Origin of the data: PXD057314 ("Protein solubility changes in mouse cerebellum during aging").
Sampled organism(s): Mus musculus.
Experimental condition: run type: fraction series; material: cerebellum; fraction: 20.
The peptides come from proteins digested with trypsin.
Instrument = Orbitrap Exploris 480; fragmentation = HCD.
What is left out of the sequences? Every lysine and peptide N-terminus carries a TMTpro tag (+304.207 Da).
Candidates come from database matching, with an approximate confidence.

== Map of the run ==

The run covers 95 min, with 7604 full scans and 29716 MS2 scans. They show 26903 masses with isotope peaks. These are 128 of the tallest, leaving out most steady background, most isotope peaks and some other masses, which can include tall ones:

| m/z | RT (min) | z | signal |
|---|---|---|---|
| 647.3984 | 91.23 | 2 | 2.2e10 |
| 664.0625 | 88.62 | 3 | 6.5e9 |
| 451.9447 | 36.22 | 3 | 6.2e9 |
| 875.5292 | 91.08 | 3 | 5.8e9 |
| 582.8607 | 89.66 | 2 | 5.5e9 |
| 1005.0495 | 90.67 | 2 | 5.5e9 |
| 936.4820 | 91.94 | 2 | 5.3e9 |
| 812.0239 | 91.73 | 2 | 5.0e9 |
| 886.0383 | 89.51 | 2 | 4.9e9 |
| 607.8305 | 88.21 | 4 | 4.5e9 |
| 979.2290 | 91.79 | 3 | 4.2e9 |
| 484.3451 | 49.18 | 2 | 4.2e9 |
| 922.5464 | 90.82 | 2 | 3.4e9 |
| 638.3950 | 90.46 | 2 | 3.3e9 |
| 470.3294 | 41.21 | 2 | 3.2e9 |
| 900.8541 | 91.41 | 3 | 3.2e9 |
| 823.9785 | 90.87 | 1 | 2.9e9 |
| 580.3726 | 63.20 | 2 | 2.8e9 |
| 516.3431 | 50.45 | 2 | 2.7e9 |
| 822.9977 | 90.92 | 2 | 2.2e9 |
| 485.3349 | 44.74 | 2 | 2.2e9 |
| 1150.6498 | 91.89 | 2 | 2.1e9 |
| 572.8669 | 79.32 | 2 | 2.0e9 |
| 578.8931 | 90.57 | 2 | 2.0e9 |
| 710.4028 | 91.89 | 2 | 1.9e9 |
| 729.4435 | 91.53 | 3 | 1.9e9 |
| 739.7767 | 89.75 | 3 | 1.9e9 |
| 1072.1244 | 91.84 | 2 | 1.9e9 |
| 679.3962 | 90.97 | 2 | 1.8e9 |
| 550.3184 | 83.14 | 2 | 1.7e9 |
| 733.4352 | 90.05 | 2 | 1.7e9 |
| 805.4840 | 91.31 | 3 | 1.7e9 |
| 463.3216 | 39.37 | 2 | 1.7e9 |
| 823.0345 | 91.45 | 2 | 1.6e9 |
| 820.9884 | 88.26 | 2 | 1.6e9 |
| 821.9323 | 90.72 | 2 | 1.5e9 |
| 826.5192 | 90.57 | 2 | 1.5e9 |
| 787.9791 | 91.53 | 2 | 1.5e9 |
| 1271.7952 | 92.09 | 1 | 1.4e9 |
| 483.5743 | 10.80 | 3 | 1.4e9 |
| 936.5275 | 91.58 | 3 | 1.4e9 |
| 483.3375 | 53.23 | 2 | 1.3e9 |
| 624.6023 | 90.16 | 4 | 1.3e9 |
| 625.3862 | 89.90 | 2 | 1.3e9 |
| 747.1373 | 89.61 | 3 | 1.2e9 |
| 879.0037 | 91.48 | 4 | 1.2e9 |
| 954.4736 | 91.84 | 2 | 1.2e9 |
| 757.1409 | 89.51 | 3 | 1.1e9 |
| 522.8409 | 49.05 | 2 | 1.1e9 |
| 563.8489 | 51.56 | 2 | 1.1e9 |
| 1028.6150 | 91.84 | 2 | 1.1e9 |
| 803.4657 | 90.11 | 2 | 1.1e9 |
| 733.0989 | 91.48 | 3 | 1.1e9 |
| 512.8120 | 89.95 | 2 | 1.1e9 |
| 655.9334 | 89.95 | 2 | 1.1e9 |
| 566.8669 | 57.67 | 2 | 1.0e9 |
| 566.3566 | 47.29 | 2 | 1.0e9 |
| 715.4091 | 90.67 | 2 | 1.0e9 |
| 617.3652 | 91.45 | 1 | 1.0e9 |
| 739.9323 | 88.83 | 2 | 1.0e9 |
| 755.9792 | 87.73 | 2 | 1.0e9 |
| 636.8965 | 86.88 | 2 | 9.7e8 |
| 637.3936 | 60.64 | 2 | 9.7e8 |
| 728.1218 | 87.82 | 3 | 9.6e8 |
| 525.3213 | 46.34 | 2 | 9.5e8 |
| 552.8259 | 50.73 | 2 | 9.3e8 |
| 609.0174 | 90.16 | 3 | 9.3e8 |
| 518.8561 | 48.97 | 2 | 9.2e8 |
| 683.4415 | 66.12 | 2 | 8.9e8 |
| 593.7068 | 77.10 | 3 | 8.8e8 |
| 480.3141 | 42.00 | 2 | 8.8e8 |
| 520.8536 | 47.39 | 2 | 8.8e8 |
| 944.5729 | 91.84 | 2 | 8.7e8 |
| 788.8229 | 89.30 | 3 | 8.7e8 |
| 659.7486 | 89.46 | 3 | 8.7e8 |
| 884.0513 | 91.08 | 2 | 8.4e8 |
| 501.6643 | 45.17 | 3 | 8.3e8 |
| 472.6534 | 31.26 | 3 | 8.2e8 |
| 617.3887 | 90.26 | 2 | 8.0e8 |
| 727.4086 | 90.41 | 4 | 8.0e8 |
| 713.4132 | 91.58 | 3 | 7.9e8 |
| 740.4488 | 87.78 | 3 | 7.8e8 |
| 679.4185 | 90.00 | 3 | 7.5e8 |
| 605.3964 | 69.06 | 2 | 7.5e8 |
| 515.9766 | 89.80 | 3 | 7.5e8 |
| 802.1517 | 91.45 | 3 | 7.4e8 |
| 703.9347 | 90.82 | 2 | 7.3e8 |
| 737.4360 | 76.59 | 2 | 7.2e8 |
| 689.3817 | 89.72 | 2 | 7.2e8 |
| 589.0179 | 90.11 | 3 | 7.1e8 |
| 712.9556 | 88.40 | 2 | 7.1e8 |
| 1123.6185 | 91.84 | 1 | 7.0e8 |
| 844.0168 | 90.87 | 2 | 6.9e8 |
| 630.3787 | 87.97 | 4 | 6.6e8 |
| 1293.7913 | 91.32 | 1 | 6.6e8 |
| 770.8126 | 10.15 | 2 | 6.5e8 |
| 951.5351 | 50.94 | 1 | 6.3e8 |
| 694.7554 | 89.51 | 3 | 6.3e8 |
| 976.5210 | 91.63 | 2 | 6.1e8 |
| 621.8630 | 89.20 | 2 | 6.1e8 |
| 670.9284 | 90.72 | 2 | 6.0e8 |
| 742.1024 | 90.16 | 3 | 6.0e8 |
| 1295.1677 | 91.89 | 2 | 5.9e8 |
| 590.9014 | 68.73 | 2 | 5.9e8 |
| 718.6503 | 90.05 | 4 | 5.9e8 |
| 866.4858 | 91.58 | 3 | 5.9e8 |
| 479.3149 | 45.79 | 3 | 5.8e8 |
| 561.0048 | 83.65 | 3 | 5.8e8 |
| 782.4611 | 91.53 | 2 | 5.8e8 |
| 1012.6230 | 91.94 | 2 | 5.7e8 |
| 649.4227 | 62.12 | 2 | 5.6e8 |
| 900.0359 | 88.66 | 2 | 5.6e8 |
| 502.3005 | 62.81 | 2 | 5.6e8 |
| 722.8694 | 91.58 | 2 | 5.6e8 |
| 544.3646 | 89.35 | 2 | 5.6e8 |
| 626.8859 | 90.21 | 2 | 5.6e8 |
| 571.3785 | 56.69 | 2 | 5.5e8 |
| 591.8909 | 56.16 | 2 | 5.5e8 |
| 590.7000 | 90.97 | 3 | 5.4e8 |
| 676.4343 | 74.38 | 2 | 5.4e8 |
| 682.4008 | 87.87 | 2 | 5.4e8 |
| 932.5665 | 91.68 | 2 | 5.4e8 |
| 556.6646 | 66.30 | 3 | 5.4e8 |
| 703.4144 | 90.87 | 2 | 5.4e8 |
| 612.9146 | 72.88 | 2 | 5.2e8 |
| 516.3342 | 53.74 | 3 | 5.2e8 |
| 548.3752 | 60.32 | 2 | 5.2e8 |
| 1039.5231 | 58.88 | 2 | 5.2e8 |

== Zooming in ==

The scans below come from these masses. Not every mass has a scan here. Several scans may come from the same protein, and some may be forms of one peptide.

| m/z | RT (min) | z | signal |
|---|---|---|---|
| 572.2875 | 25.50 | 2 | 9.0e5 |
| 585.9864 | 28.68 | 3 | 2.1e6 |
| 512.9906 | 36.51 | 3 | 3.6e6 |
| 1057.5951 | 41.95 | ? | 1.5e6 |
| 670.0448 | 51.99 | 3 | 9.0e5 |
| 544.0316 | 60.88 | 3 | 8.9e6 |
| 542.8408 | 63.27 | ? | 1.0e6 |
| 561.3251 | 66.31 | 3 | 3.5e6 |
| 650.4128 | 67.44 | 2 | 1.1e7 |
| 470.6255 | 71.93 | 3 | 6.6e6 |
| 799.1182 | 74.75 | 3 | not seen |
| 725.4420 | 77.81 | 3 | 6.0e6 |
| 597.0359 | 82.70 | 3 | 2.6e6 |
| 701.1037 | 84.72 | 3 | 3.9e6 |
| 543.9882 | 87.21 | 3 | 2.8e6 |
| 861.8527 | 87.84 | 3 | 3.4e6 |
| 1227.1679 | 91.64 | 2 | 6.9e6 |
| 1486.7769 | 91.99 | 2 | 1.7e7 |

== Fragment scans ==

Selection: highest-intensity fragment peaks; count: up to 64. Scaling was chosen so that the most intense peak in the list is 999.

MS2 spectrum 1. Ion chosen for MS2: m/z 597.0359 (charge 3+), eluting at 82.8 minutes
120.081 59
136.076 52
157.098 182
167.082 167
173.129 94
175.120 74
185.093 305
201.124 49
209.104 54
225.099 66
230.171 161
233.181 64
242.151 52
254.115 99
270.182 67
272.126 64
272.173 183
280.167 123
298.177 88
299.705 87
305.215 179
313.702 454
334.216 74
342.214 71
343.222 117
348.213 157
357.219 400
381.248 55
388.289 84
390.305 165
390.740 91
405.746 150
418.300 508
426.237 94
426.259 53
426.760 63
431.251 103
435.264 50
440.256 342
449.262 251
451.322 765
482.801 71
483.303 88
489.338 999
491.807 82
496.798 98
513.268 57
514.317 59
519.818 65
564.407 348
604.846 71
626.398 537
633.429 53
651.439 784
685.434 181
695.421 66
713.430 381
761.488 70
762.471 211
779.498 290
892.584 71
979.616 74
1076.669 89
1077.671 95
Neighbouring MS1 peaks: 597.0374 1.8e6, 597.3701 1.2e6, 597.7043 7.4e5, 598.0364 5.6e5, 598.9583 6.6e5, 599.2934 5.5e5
Matched peaks: 489.338 (b(2)); 651.439 (y(3)); 451.322 (y(1)); 626.398 (b(3)); 418.300 (b(1)); 313.702 (b(3)++); 357.219 (b(4)++); 713.430 (b(4)); 564.407 (y(2)); 440.256 (b(6)-H2O++); 185.093 (internal SP); 779.498 (y(4)); 449.262 (b(6)++); 762.471 (y(4)-NH3); 157.098 (internal SP-CO); 685.434 (a(4)); 305.215 (cleaved tag); 167.082 (internal SP-H2O); 390.305 (a(1)); 348.213 (b(4)-H2O++); 405.746 (b(5)++); 280.167 (internal PSL-H2O); 254.115 (internal SPS-H2O); 496.798 (b(7)-H2O++); 1077.671 (y(7) iso1); 426.237 (internal PSLQ); 173.129 (internal SL-CO); 1076.669 (y(7)); 298.177 (internal PSL); 979.616 (y(6)); 892.584 (y(5)); 761.488 (y(4)-H2O); 695.421 (b(4)-H2O); 225.099 (internal HS); 272.126 (internal SPS); 513.268 (internal PSLQS); 381.248 (y(4)-H2O++); 209.104 (internal AH); 633.429 (y(3)-H2O); 242.151 (internal LQ); 201.124 (internal SL)
Best hit: IAHSPSLQSLK (prob. 0.99)
Source protein: RNA exonuclease 1 homolog (Rexo1, Q7TT28)

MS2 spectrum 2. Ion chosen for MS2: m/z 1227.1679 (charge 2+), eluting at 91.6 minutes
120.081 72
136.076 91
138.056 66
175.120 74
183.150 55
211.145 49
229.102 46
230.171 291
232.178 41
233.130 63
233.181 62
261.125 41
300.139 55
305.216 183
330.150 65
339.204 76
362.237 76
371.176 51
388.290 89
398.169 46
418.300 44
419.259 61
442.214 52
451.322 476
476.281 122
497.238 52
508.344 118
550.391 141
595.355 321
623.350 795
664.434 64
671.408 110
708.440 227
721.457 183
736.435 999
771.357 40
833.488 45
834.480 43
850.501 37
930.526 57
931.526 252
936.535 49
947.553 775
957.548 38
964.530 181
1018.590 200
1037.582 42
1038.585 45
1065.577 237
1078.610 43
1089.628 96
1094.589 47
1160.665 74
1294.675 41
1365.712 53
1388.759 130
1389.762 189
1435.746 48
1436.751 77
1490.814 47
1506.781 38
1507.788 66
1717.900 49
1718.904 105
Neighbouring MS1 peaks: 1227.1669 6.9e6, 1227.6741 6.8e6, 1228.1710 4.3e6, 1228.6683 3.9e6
Matched peaks: 736.435 (b(5)); 623.350 (b(4)); 947.553 (y(6)); 451.322 (y(1)); 595.355 (a(4)); 1065.577 (b(8)); 708.440 (a(5)); 1018.590 (y(7)); 1389.762 (y(11) iso1); 305.216 (cleaved tag); 721.457 (y(4)); 964.530 (b(7)); 550.391 (y(2)); 1388.759 (y(11)); 476.281 (b(3)); 1089.628 (y(8)); 1436.751 (b(12) iso1); 362.237 (b(1)); 1160.665 (y(9)); 120.081 (F immonium); 1507.788 (b(13) iso1); 330.150 (internal PMT); 664.434 (y(3)); 419.259 (b(2)); 930.526 (y(6)-NH3); 183.150 (internal LP-CO); 300.139 (internal PMA); 497.238 (internal PEGNV); 442.214 (internal PMAAA); 371.176 (internal PMAA); 1717.900 (y(14)); 936.535 (a(7)); 211.145 (internal LP); 1435.746 (b(12)); 229.102 (internal PM); 398.169 (internal PEGN); 1038.585 (a(8) iso1); 833.488 (b(6)); 1037.582 (a(8)); 1506.781 (b(13)); 850.501 (y(5))
Best hit: GGGFLPMTPMAAAPEGNVK (prob. 0.99)
Source protein: Inositol 1,4,5-trisphosphate-gated calcium channel ITPR1 (Itpr1, P11881)

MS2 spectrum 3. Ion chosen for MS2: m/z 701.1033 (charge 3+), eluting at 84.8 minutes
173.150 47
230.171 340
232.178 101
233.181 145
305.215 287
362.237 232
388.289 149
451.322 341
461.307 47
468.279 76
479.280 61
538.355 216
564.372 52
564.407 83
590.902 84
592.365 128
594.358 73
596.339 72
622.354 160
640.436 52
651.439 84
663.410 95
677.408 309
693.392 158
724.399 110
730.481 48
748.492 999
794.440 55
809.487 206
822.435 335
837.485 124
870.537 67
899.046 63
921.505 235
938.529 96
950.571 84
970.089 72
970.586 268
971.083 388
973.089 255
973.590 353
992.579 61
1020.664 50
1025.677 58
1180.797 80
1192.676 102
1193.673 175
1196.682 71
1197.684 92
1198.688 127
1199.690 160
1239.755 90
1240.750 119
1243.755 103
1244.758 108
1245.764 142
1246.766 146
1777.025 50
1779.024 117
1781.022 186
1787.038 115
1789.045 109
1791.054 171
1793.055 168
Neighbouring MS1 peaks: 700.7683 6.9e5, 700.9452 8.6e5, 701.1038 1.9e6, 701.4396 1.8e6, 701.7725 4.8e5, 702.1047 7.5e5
Matched peaks: 748.492 (y(4)); 451.322 (y(1)); 822.435 (b(5)); 677.408 (b(7)++); 305.215 (cleaved tag); 921.505 (b(6)); 362.237 (b(1)); 538.355 (y(2)); 622.354 (b(3)); 693.392 (b(4)); 651.439 (y(3)); 590.902 (y(5)++); 1180.797 (y(5)); 594.358 (a(3)); 870.537 (y(10)++); 992.579 (internal PYAEVK); 794.440 (a(5)); 640.436 (y(6)++); 730.481 (y(4)-H2O)
Best hit: GPYAEVKPLSK (prob. 0.99)
Source protein: Neuron navigator 1 (Nav1, Q8CH77)

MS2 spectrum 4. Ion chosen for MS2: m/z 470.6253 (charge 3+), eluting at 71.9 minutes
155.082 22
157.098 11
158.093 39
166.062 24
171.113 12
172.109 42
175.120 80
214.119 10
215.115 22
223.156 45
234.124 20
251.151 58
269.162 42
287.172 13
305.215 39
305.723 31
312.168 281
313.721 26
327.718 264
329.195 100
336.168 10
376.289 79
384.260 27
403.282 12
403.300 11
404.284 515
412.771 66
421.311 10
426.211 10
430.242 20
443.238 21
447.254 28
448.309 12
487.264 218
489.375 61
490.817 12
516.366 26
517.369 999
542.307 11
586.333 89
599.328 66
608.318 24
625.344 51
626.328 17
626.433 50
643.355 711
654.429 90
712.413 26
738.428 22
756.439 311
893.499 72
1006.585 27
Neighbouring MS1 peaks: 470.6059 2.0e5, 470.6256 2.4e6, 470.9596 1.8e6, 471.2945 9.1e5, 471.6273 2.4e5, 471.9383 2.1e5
Matched peaks: 517.369 (b(2)); 643.355 (y(7)); 404.284 (b(1)); 756.439 (y(8)); 312.168 (y(3)-NH3); 327.718 (b(3)++); 487.264 (y(5)); 329.195 (y(3)); 654.429 (b(3)); 586.333 (y(6)); 175.120 (y(1)); 376.289 (a(1)); 893.499 (y(9)); 412.771 (b(5)++); 489.375 (a(2)); 251.151 (internal IH); 625.344 (y(7)-H2O); 626.433 (a(3)); 223.156 (internal IH-CO); 158.093 (y(1)-NH3); 305.215 (cleaved tag); 447.254 (y(9)++); 384.260 (b(4)++); 1006.585 (y(10)); 738.428 (y(8)-H2O); 215.115 (y(2)-NH3); 155.082 (internal PG); 430.242 (y(4)); 626.328 (y(7)-NH3); 171.113 (internal LG); 490.817 (b(7)++); 157.098 (internal GV); 214.119 (internal GVG)
Best hit: VIHLGVGTPGR (prob. 0.99)
Source protein: Protein CMSS1 (Cmss1, Q9CZT6)

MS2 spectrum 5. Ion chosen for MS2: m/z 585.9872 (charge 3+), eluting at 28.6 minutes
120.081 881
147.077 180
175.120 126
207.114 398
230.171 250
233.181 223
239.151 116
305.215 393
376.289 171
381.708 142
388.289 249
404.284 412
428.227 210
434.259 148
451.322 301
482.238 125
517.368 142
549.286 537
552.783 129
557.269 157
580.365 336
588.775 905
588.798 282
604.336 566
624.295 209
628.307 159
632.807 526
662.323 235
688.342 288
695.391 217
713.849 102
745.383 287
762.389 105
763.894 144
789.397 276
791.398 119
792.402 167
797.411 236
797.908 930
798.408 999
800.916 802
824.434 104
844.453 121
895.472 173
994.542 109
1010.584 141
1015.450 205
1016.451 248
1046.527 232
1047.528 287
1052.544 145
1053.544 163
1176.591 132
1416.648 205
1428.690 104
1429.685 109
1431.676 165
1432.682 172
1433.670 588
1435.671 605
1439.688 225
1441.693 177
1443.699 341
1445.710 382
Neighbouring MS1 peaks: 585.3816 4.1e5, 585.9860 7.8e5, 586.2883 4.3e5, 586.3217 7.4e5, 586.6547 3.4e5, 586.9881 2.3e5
Matched peaks: 604.336 (y(8)++); 549.286 (b(2)); 305.215 (cleaved tag); 580.365 (y(2)); 451.322 (y(1)); 745.383 (b(4)-NH3); 588.798 (b(8)++); 695.391 (y(3)); 895.472 (y(5)); 434.259 (b(1)); 381.708 (b(4)++); 1176.591 (b(8)); 844.453 (b(5)-NH3); 994.542 (y(6)); 824.434 (y(4))
Best hit: EDGRVAEDEK (prob. 0.99)
Source protein: Regulating synaptic membrane exocytosis protein 1 (Rims1, Q99NE5)

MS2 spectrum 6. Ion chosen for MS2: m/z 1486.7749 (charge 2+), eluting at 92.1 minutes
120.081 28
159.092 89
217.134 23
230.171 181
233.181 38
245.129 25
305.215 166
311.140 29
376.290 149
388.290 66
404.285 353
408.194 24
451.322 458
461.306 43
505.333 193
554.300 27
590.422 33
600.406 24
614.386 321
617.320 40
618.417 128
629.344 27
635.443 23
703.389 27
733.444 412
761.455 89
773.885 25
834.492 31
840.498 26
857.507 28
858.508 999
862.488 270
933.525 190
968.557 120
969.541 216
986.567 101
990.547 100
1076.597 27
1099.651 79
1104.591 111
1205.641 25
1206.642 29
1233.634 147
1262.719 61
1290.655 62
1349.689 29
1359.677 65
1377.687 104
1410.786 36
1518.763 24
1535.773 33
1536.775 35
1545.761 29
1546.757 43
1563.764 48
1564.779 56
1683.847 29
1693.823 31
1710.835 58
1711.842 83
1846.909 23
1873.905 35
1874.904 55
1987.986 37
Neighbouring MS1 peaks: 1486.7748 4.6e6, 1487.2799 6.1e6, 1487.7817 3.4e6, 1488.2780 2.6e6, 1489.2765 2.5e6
Matched peaks: 858.508 (y(4)); 451.322 (y(1)); 733.444 (b(4)); 404.285 (b(1)); 614.386 (y(2)); 862.488 (b(5)); 969.541 (y(5)-NH3); 505.333 (b(2)); 933.525 (b(6)); 305.215 (cleaved tag); 376.290 (a(1)); 1233.634 (b(9)); 618.417 (b(3)); 1104.591 (b(8)); 1377.687 (b(11)); 986.567 (y(5)); 990.547 (b(7)); 159.092 (W immonium); 761.455 (y(3)); 1711.842 (b(13) iso1); 1099.651 (y(6)); 1359.677 (b(11)-H2O); 1290.655 (b(10)); 1262.719 (y(7)); 1710.835 (b(13)); 1564.779 (b(12) iso1); 1874.904 (b(14) iso1); 1563.764 (b(12)); 1546.757 (b(12)-H2O iso1); 1536.775 (a(12) iso1); 1873.905 (b(14)); 1535.773 (a(12)); 590.422 (a(3)); 1693.823 (b(13)-NH3); 834.492 (a(5)); 1545.761 (b(12)-H2O); 1349.689 (a(11)); 311.140 (internal FY); 1206.642 (a(9) iso1); 120.081 (F immonium); 1076.597 (a(8)); 840.498 (y(4)-H2O); 1205.641 (a(9)); 245.129 (internal PF); 600.406 (b(3)-H2O); 408.194 (internal PFY); 217.134 (internal PF-CO)
Best hit: VTLDEAGNEGSWFYIQPFYK (prob. 0.99)
Source protein: Inositol 1,4,5-trisphosphate-gated calcium channel ITPR1 (Itpr1, P11881)

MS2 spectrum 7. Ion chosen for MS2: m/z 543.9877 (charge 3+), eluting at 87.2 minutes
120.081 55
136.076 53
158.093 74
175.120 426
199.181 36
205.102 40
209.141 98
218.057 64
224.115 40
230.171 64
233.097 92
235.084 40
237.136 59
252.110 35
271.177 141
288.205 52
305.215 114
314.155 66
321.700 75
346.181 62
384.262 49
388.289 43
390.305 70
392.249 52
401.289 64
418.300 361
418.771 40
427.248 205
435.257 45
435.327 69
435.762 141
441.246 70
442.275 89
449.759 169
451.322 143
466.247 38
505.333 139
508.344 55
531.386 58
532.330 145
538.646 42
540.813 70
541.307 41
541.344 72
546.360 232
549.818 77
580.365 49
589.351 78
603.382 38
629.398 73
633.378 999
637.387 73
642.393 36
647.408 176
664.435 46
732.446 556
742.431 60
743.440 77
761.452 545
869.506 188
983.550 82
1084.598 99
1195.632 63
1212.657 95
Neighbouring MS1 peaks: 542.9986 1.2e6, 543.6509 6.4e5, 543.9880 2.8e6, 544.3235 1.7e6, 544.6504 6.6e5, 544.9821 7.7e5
Matched peaks: 633.378 (y(5)); 732.446 (y(6)); 761.452 (b(4)); 175.120 (y(1)); 418.300 (b(1)); 546.360 (b(2)); 869.506 (y(7)); 647.408 (b(3)); 449.759 (b(5)++); 532.330 (y(4)); 271.177 (y(2)-NH3); 305.215 (cleaved tag); 1084.598 (y(9)); 209.141 (internal HV-CO); 1212.657 (y(10)); 233.097 (internal TM); 983.550 (y(8)); 549.818 (b(7)++); 743.440 (b(4)-H2O); 158.093 (y(1)-NH3); 629.398 (b(3)-H2O); 441.246 (b(5)-NH3++); 540.813 (b(7)-H2O++); 390.305 (a(1)); 401.289 (y(3)); 1195.632 (y(10)-NH3); 346.181 (internal TML); 237.136 (internal HV); 288.205 (y(2)); 384.262 (y(3)-NH3); 435.257 (y(7)++); 541.307 (b(7)-NH3++); 224.115 (internal NH-CO); 205.102 (internal TM-CO); 252.110 (internal NH)
Best hit: LQTNHVTMLLR (prob. 0.99)
Source protein: Ribosome quality control complex subunit NEMF (Nemf, Q8CCP0)

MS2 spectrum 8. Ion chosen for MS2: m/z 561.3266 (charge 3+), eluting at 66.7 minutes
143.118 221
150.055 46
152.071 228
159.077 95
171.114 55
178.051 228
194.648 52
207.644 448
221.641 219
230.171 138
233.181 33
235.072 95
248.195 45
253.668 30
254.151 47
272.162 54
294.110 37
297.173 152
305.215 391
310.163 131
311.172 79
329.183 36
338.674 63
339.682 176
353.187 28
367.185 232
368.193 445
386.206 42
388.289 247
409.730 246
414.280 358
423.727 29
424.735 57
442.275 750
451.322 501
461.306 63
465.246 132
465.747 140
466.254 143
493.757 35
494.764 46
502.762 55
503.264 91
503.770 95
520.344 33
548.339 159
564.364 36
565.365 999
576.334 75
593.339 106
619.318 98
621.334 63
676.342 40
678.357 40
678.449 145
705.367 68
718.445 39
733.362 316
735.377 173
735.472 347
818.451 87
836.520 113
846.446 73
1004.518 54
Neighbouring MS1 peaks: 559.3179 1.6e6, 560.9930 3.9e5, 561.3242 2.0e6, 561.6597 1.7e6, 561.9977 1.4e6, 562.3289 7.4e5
Matched peaks: 565.365 (y(2)); 451.322 (y(1)); 305.215 (cleaved tag); 735.472 (y(4)); 548.339 (a(3)); 678.449 (y(3)); 576.334 (b(3)); 461.306 (a(2)); 1004.518 (b(7)); 718.445 (y(4)-NH3)
Best hit: SPSLEEGLNK (prob. 0.99)
Source protein: U8 snoRNA-decapping enzyme (Nudt16l2, E9Q9G1)

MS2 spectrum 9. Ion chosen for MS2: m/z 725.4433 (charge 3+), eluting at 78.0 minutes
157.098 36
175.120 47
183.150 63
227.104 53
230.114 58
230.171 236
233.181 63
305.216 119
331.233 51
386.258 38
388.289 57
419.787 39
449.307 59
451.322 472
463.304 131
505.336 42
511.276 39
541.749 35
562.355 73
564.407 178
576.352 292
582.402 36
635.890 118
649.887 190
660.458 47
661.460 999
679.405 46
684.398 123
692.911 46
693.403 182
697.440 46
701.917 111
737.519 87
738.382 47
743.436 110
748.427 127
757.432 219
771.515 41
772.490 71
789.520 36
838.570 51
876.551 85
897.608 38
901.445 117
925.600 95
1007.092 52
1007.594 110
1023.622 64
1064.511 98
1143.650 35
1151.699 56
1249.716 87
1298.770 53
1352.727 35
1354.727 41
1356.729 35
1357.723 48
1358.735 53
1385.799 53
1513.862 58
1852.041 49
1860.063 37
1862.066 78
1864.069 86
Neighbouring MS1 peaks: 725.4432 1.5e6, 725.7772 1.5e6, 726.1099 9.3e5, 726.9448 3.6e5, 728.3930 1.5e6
Matched peaks: 661.460 (y(3)); 451.322 (y(1)); 576.352 (b(5)++); 757.432 (b(8)++); 649.887 (b(6)++); 693.403 (b(7)++); 564.407 (y(2)); 463.304 (b(3)++); 748.427 (b(8)-H2O++); 684.398 (b(7)-H2O++); 305.216 (cleaved tag); 925.600 (b(3)); 1249.716 (y(8)); 737.519 (b(1)); 876.551 (y(5)); 772.490 (y(4)-NH3); 1023.622 (y(6)); 1513.862 (b(8)); 1151.699 (b(5)); 1298.770 (b(6)); 1385.799 (b(7)); 227.104 (internal PE); 331.233 (y(3)++); 838.570 (b(2)); 419.787 (b(2)++); 897.608 (a(3)); 789.520 (y(4))
Best hit: KTSPEFSQPLK (prob. 0.99)
Source protein: Thioredoxin-related transmembrane protein 1 (Tmx1, Q8VBT0)

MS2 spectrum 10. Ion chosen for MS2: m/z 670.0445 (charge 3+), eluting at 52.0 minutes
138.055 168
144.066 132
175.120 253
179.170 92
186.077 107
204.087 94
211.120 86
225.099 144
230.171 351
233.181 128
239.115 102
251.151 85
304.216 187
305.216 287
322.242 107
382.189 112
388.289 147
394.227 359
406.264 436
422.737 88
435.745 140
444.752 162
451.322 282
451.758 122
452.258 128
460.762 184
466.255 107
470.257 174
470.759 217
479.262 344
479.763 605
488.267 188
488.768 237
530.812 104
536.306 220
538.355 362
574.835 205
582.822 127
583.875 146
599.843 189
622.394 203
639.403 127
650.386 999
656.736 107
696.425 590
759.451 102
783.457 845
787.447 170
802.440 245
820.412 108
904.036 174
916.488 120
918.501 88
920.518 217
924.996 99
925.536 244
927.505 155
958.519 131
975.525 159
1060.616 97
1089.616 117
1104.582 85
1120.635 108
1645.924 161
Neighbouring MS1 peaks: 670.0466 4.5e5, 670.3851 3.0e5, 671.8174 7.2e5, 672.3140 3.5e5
Matched peaks: 650.386 (b(3)); 783.457 (y(5)); 696.425 (y(4)); 406.264 (b(1)); 538.355 (y(2)); 394.227 (b(4)++); 479.262 (b(6)-H2O++); 305.216 (cleaved tag); 451.322 (y(1)); 920.518 (y(6)); 622.394 (a(3)); 488.267 (b(6)++); 460.762 (y(6)++); 787.447 (b(4)); 444.752 (b(5)++); 975.525 (b(6)); 225.099 (internal HS); 435.745 (b(5)-H2O++); 452.258 (y(6)-H2O++ iso1); 639.403 (y(3)); 451.758 (y(6)-H2O++); 382.189 (internal PFH); 1120.635 (y(8)); 239.115 (internal HT); 759.451 (a(4)); 211.120 (internal HT-CO); 251.151 (internal LH)
Best hit: TPFHTSLHSGTSK (prob. 0.99)
Source protein: Dematin (Dmtn, Q9WV69)

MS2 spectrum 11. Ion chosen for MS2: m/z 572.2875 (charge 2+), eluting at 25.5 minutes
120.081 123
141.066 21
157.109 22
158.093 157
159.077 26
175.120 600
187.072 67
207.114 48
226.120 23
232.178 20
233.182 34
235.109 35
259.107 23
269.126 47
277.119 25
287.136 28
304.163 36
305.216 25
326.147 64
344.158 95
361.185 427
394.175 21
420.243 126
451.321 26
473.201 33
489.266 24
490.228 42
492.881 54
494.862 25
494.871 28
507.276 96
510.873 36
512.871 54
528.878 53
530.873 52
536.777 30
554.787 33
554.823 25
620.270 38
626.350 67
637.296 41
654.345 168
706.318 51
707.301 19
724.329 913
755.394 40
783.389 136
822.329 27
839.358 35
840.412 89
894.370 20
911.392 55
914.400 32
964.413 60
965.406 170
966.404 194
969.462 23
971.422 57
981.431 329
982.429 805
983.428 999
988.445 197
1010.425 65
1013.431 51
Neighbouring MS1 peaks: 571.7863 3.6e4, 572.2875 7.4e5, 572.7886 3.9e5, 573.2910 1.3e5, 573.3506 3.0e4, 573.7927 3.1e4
Matched peaks: 724.329 (y(6)); 175.120 (y(1)); 361.185 (y(3)); 654.345 (b(3)); 158.093 (y(1)-NH3); 783.389 (b(4)); 420.243 (b(1)); 120.081 (F immonium); 507.276 (b(2)); 344.158 (y(3)-NH3); 840.412 (b(5)); 187.072 (internal EG); 626.350 (a(3)); 706.318 (y(6)-H2O); 207.114 (internal SF-CO); 490.228 (y(4)); 637.296 (y(5)); 755.394 (a(4)); 620.270 (y(5)-NH3); 304.163 (y(2)); 235.109 (internal SF); 473.201 (y(4)-NH3); 287.136 (y(2)-NH3); 159.077 (internal EG-CO); 277.119 (internal FE); 305.216 (cleaved tag); 489.266 (b(2)-H2O); 969.462 (b(6)); 259.107 (internal FE-H2O); 157.109 (y(1)-H2O); 707.301 (y(6)-NH3)
Best hit: DSFEGER (prob. 0.99)
Source protein: Leucine zipper putative tumor suppressor 2 (Lzts2, Q91YU6)

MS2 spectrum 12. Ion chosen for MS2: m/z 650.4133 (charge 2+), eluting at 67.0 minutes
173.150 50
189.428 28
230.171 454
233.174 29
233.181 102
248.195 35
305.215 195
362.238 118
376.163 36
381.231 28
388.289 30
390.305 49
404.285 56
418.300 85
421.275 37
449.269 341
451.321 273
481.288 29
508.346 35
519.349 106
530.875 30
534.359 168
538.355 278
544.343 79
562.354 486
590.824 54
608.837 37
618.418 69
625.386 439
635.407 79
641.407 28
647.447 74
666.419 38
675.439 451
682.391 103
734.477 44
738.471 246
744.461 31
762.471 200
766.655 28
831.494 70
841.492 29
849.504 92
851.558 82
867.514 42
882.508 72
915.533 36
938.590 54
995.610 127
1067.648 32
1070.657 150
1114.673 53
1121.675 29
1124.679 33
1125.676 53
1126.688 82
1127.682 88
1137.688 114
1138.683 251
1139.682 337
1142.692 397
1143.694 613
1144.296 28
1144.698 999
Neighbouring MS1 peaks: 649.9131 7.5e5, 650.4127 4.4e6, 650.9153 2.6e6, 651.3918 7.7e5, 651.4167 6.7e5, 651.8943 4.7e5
Matched peaks: 562.354 (b(3)); 675.439 (b(4)); 625.386 (y(3)); 449.269 (b(2)); 538.355 (y(2)); 451.321 (y(1)); 738.471 (y(4)); 762.471 (b(5)); 305.215 (cleaved tag); 534.359 (a(3)); 362.238 (b(1)); 849.504 (b(6)); 851.558 (y(5)); 544.343 (b(3)-H2O); 647.447 (a(4)); 831.494 (b(6)-H2O); 938.590 (y(6)); 734.477 (a(5)); 421.275 (a(2)); 744.461 (b(5)-H2O); 641.407 (parent-H2O++)
Best hit: GSILSSK (prob. 0.50); alternatively GSLLSSK (prob. 0.50)
Source protein: aldose reductase (Akr1b10, Q8BIV6) (or a close relative)

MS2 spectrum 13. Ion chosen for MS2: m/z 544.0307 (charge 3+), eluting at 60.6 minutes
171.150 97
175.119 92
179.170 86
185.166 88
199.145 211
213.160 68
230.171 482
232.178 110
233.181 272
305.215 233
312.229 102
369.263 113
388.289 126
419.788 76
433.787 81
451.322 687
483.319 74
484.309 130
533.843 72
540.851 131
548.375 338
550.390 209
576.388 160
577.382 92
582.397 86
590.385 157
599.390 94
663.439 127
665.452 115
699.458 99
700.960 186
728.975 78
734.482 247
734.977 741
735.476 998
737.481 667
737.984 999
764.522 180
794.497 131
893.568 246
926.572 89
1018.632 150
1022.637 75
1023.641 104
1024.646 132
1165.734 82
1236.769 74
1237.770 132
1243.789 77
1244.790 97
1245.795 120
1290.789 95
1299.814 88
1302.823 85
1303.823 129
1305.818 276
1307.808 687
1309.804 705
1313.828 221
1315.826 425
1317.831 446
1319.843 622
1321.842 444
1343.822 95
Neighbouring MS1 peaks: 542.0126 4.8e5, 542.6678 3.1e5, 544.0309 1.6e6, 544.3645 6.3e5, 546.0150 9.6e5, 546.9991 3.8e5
Matched peaks: no assignments
Best hit: no peptide assigned

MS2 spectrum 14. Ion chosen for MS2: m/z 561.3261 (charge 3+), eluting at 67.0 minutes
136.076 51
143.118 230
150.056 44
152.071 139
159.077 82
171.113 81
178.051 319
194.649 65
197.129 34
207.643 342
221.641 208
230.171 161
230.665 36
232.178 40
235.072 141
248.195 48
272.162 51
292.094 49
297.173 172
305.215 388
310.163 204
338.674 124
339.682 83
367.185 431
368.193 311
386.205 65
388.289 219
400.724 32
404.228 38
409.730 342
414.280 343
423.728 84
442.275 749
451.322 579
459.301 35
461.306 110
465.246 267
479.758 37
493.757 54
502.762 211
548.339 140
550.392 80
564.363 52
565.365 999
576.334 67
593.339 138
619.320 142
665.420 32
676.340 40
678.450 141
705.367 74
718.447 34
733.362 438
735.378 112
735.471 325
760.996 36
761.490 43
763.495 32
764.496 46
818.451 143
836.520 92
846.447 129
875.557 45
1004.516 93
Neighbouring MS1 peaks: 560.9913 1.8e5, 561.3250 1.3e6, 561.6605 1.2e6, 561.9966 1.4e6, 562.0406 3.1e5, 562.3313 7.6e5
The same precursor as scan 8 and at about the same time. The peaks in common include that scan's b(3), y(1), y(2), y(3) and y(4).
Matched peaks: 565.365 (y(2)); 451.322 (y(1)); 305.215 (cleaved tag); 735.471 (y(4)); 678.450 (y(3)); 548.339 (a(3)); 461.306 (a(2)); 576.334 (b(3)); 718.447 (y(4)-NH3)
Best hit: SPSLEEGLNK (prob. 0.99)
Source protein: U8 snoRNA-decapping enzyme (Nudt16l2, E9Q9G1)

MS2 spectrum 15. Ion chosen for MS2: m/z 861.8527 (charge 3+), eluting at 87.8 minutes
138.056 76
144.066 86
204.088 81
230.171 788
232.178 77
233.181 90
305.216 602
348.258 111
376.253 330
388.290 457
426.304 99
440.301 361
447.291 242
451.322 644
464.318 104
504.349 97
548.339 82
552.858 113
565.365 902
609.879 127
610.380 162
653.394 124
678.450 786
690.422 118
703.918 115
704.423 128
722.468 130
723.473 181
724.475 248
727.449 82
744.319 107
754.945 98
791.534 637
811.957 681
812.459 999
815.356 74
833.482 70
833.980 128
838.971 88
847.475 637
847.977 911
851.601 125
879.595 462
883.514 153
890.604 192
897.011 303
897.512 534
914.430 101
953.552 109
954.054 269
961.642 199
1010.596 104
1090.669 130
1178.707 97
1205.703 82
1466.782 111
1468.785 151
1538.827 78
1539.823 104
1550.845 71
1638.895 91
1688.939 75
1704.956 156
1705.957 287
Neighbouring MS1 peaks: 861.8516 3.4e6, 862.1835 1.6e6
Matched peaks: 812.459 (b(11)++ iso1); 847.977 (b(12)++ iso1); 565.365 (y(2)); 678.450 (y(3)); 811.957 (b(11)++); 451.322 (y(1)); 791.534 (y(4)); 847.475 (b(12)++); 305.216 (cleaved tag); 897.512 (b(13)++ iso1); 879.595 (b(3)); 440.301 (b(3)++); 376.253 (b(1)); 897.011 (b(13)++); 1705.957 (y(14) iso1); 447.291 (b(2)); 961.642 (y(6)); 890.604 (y(5)); 610.380 (b(7)++ iso1); 1704.956 (y(14)); 704.423 (b(9)++ iso1); 609.879 (b(7)++); 851.601 (a(3)); 653.394 (b(8)++); 703.918 (b(9)++); 552.858 (b(6)++); 348.258 (a(1)); 953.552 (b(14)++); 504.349 (internal AK); 548.339 (y(2)-NH3)
Best hit: AAKPGANSTTDAVLLNK (prob. 0.99)
Source protein: Inositol 1,4,5-trisphosphate-gated calcium channel ITPR1 (Itpr1, P11881)

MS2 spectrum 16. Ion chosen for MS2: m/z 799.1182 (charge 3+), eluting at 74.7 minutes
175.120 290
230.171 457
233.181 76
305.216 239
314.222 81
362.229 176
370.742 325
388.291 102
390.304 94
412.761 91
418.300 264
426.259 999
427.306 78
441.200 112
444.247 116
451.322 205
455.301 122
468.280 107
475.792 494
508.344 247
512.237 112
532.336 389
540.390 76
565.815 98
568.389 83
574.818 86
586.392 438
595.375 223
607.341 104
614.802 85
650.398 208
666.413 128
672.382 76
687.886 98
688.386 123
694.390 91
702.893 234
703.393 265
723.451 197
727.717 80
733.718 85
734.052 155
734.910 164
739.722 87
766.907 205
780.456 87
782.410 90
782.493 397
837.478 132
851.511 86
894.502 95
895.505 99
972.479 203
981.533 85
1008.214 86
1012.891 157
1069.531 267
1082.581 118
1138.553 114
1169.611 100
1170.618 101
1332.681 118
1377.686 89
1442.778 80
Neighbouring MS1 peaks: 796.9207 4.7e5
Matched peaks: 426.259 (b(5)++); 475.792 (b(6)++); 586.392 (b(3)); 532.336 (b(7)++); 418.300 (b(1)); 508.344 (y(2)); 305.216 (cleaved tag); 595.375 (y(3)); 451.322 (y(1)); 723.451 (b(4)); 362.229 (b(4)++); 837.478 (y(6)); 666.413 (y(4)); 1082.581 (y(9)); 1332.681 (y(11)); 1170.618 (y(10) iso1); 1169.611 (y(10)); 895.505 (y(7) iso1); 894.502 (y(7)); 390.304 (a(1)); 780.456 (y(5)); 851.511 (b(5)); 981.533 (y(8))
Best hit: IPAHQVLYSTSGGNASGK (prob. 0.99)
Source protein: Myoferlin (Myof, Q69ZN7)

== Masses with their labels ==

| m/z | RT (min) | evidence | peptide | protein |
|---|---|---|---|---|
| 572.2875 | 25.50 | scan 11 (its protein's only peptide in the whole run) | DSFEGER | Lzts2 (rests on one peptide) |
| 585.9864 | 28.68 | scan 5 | EDGRVAEDEK | Rims1 |
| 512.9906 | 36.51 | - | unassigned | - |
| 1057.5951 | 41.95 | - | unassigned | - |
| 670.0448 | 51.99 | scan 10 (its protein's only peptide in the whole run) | TPFHTSLHSGTSK | Dmtn (rests on one peptide) |
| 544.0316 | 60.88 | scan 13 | unassigned | - |
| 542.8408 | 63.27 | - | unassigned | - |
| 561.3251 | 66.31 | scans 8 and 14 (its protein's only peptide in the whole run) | SPSLEEGLNK | Nudt16l2 (rests on one peptide) |
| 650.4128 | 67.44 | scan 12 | GSILSSK (I or L uncertain) | Akr1b10 (or a close relative) |
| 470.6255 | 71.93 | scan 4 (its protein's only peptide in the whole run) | VIHLGVGTPGR | Cmss1 (rests on one peptide) |
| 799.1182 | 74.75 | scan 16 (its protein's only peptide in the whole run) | IPAHQVLYSTSGGNASGK | Myof (rests on one peptide) |
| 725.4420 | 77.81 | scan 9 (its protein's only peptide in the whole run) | KTSPEFSQPLK | Tmx1 (rests on one peptide) |
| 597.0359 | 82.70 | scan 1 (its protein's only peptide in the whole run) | IAHSPSLQSLK | Rexo1 (rests on one peptide) |
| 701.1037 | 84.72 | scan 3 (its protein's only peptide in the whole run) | GPYAEVKPLSK | Nav1 (rests on one peptide) |
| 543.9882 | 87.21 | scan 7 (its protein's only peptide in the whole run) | LQTNHVTMLLR | Nemf (rests on one peptide) |
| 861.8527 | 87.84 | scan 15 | AAKPGANSTTDAVLLNK | Itpr1 |
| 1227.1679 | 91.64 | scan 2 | GGGFLPMTPMAAAPEGNVK | Itpr1 |
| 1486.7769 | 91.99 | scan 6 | VTLDEAGNEGSWFYIQPFYK | Itpr1 |

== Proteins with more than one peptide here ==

- Scans 2, 6 and 15: 3 peptides of Inositol 1,4,5-trisphosphate-gated calcium channel ITPR1 (Itpr1, P11881). These scans cover residues 75-91, 149-168 and 938-956 of its 2749 residues.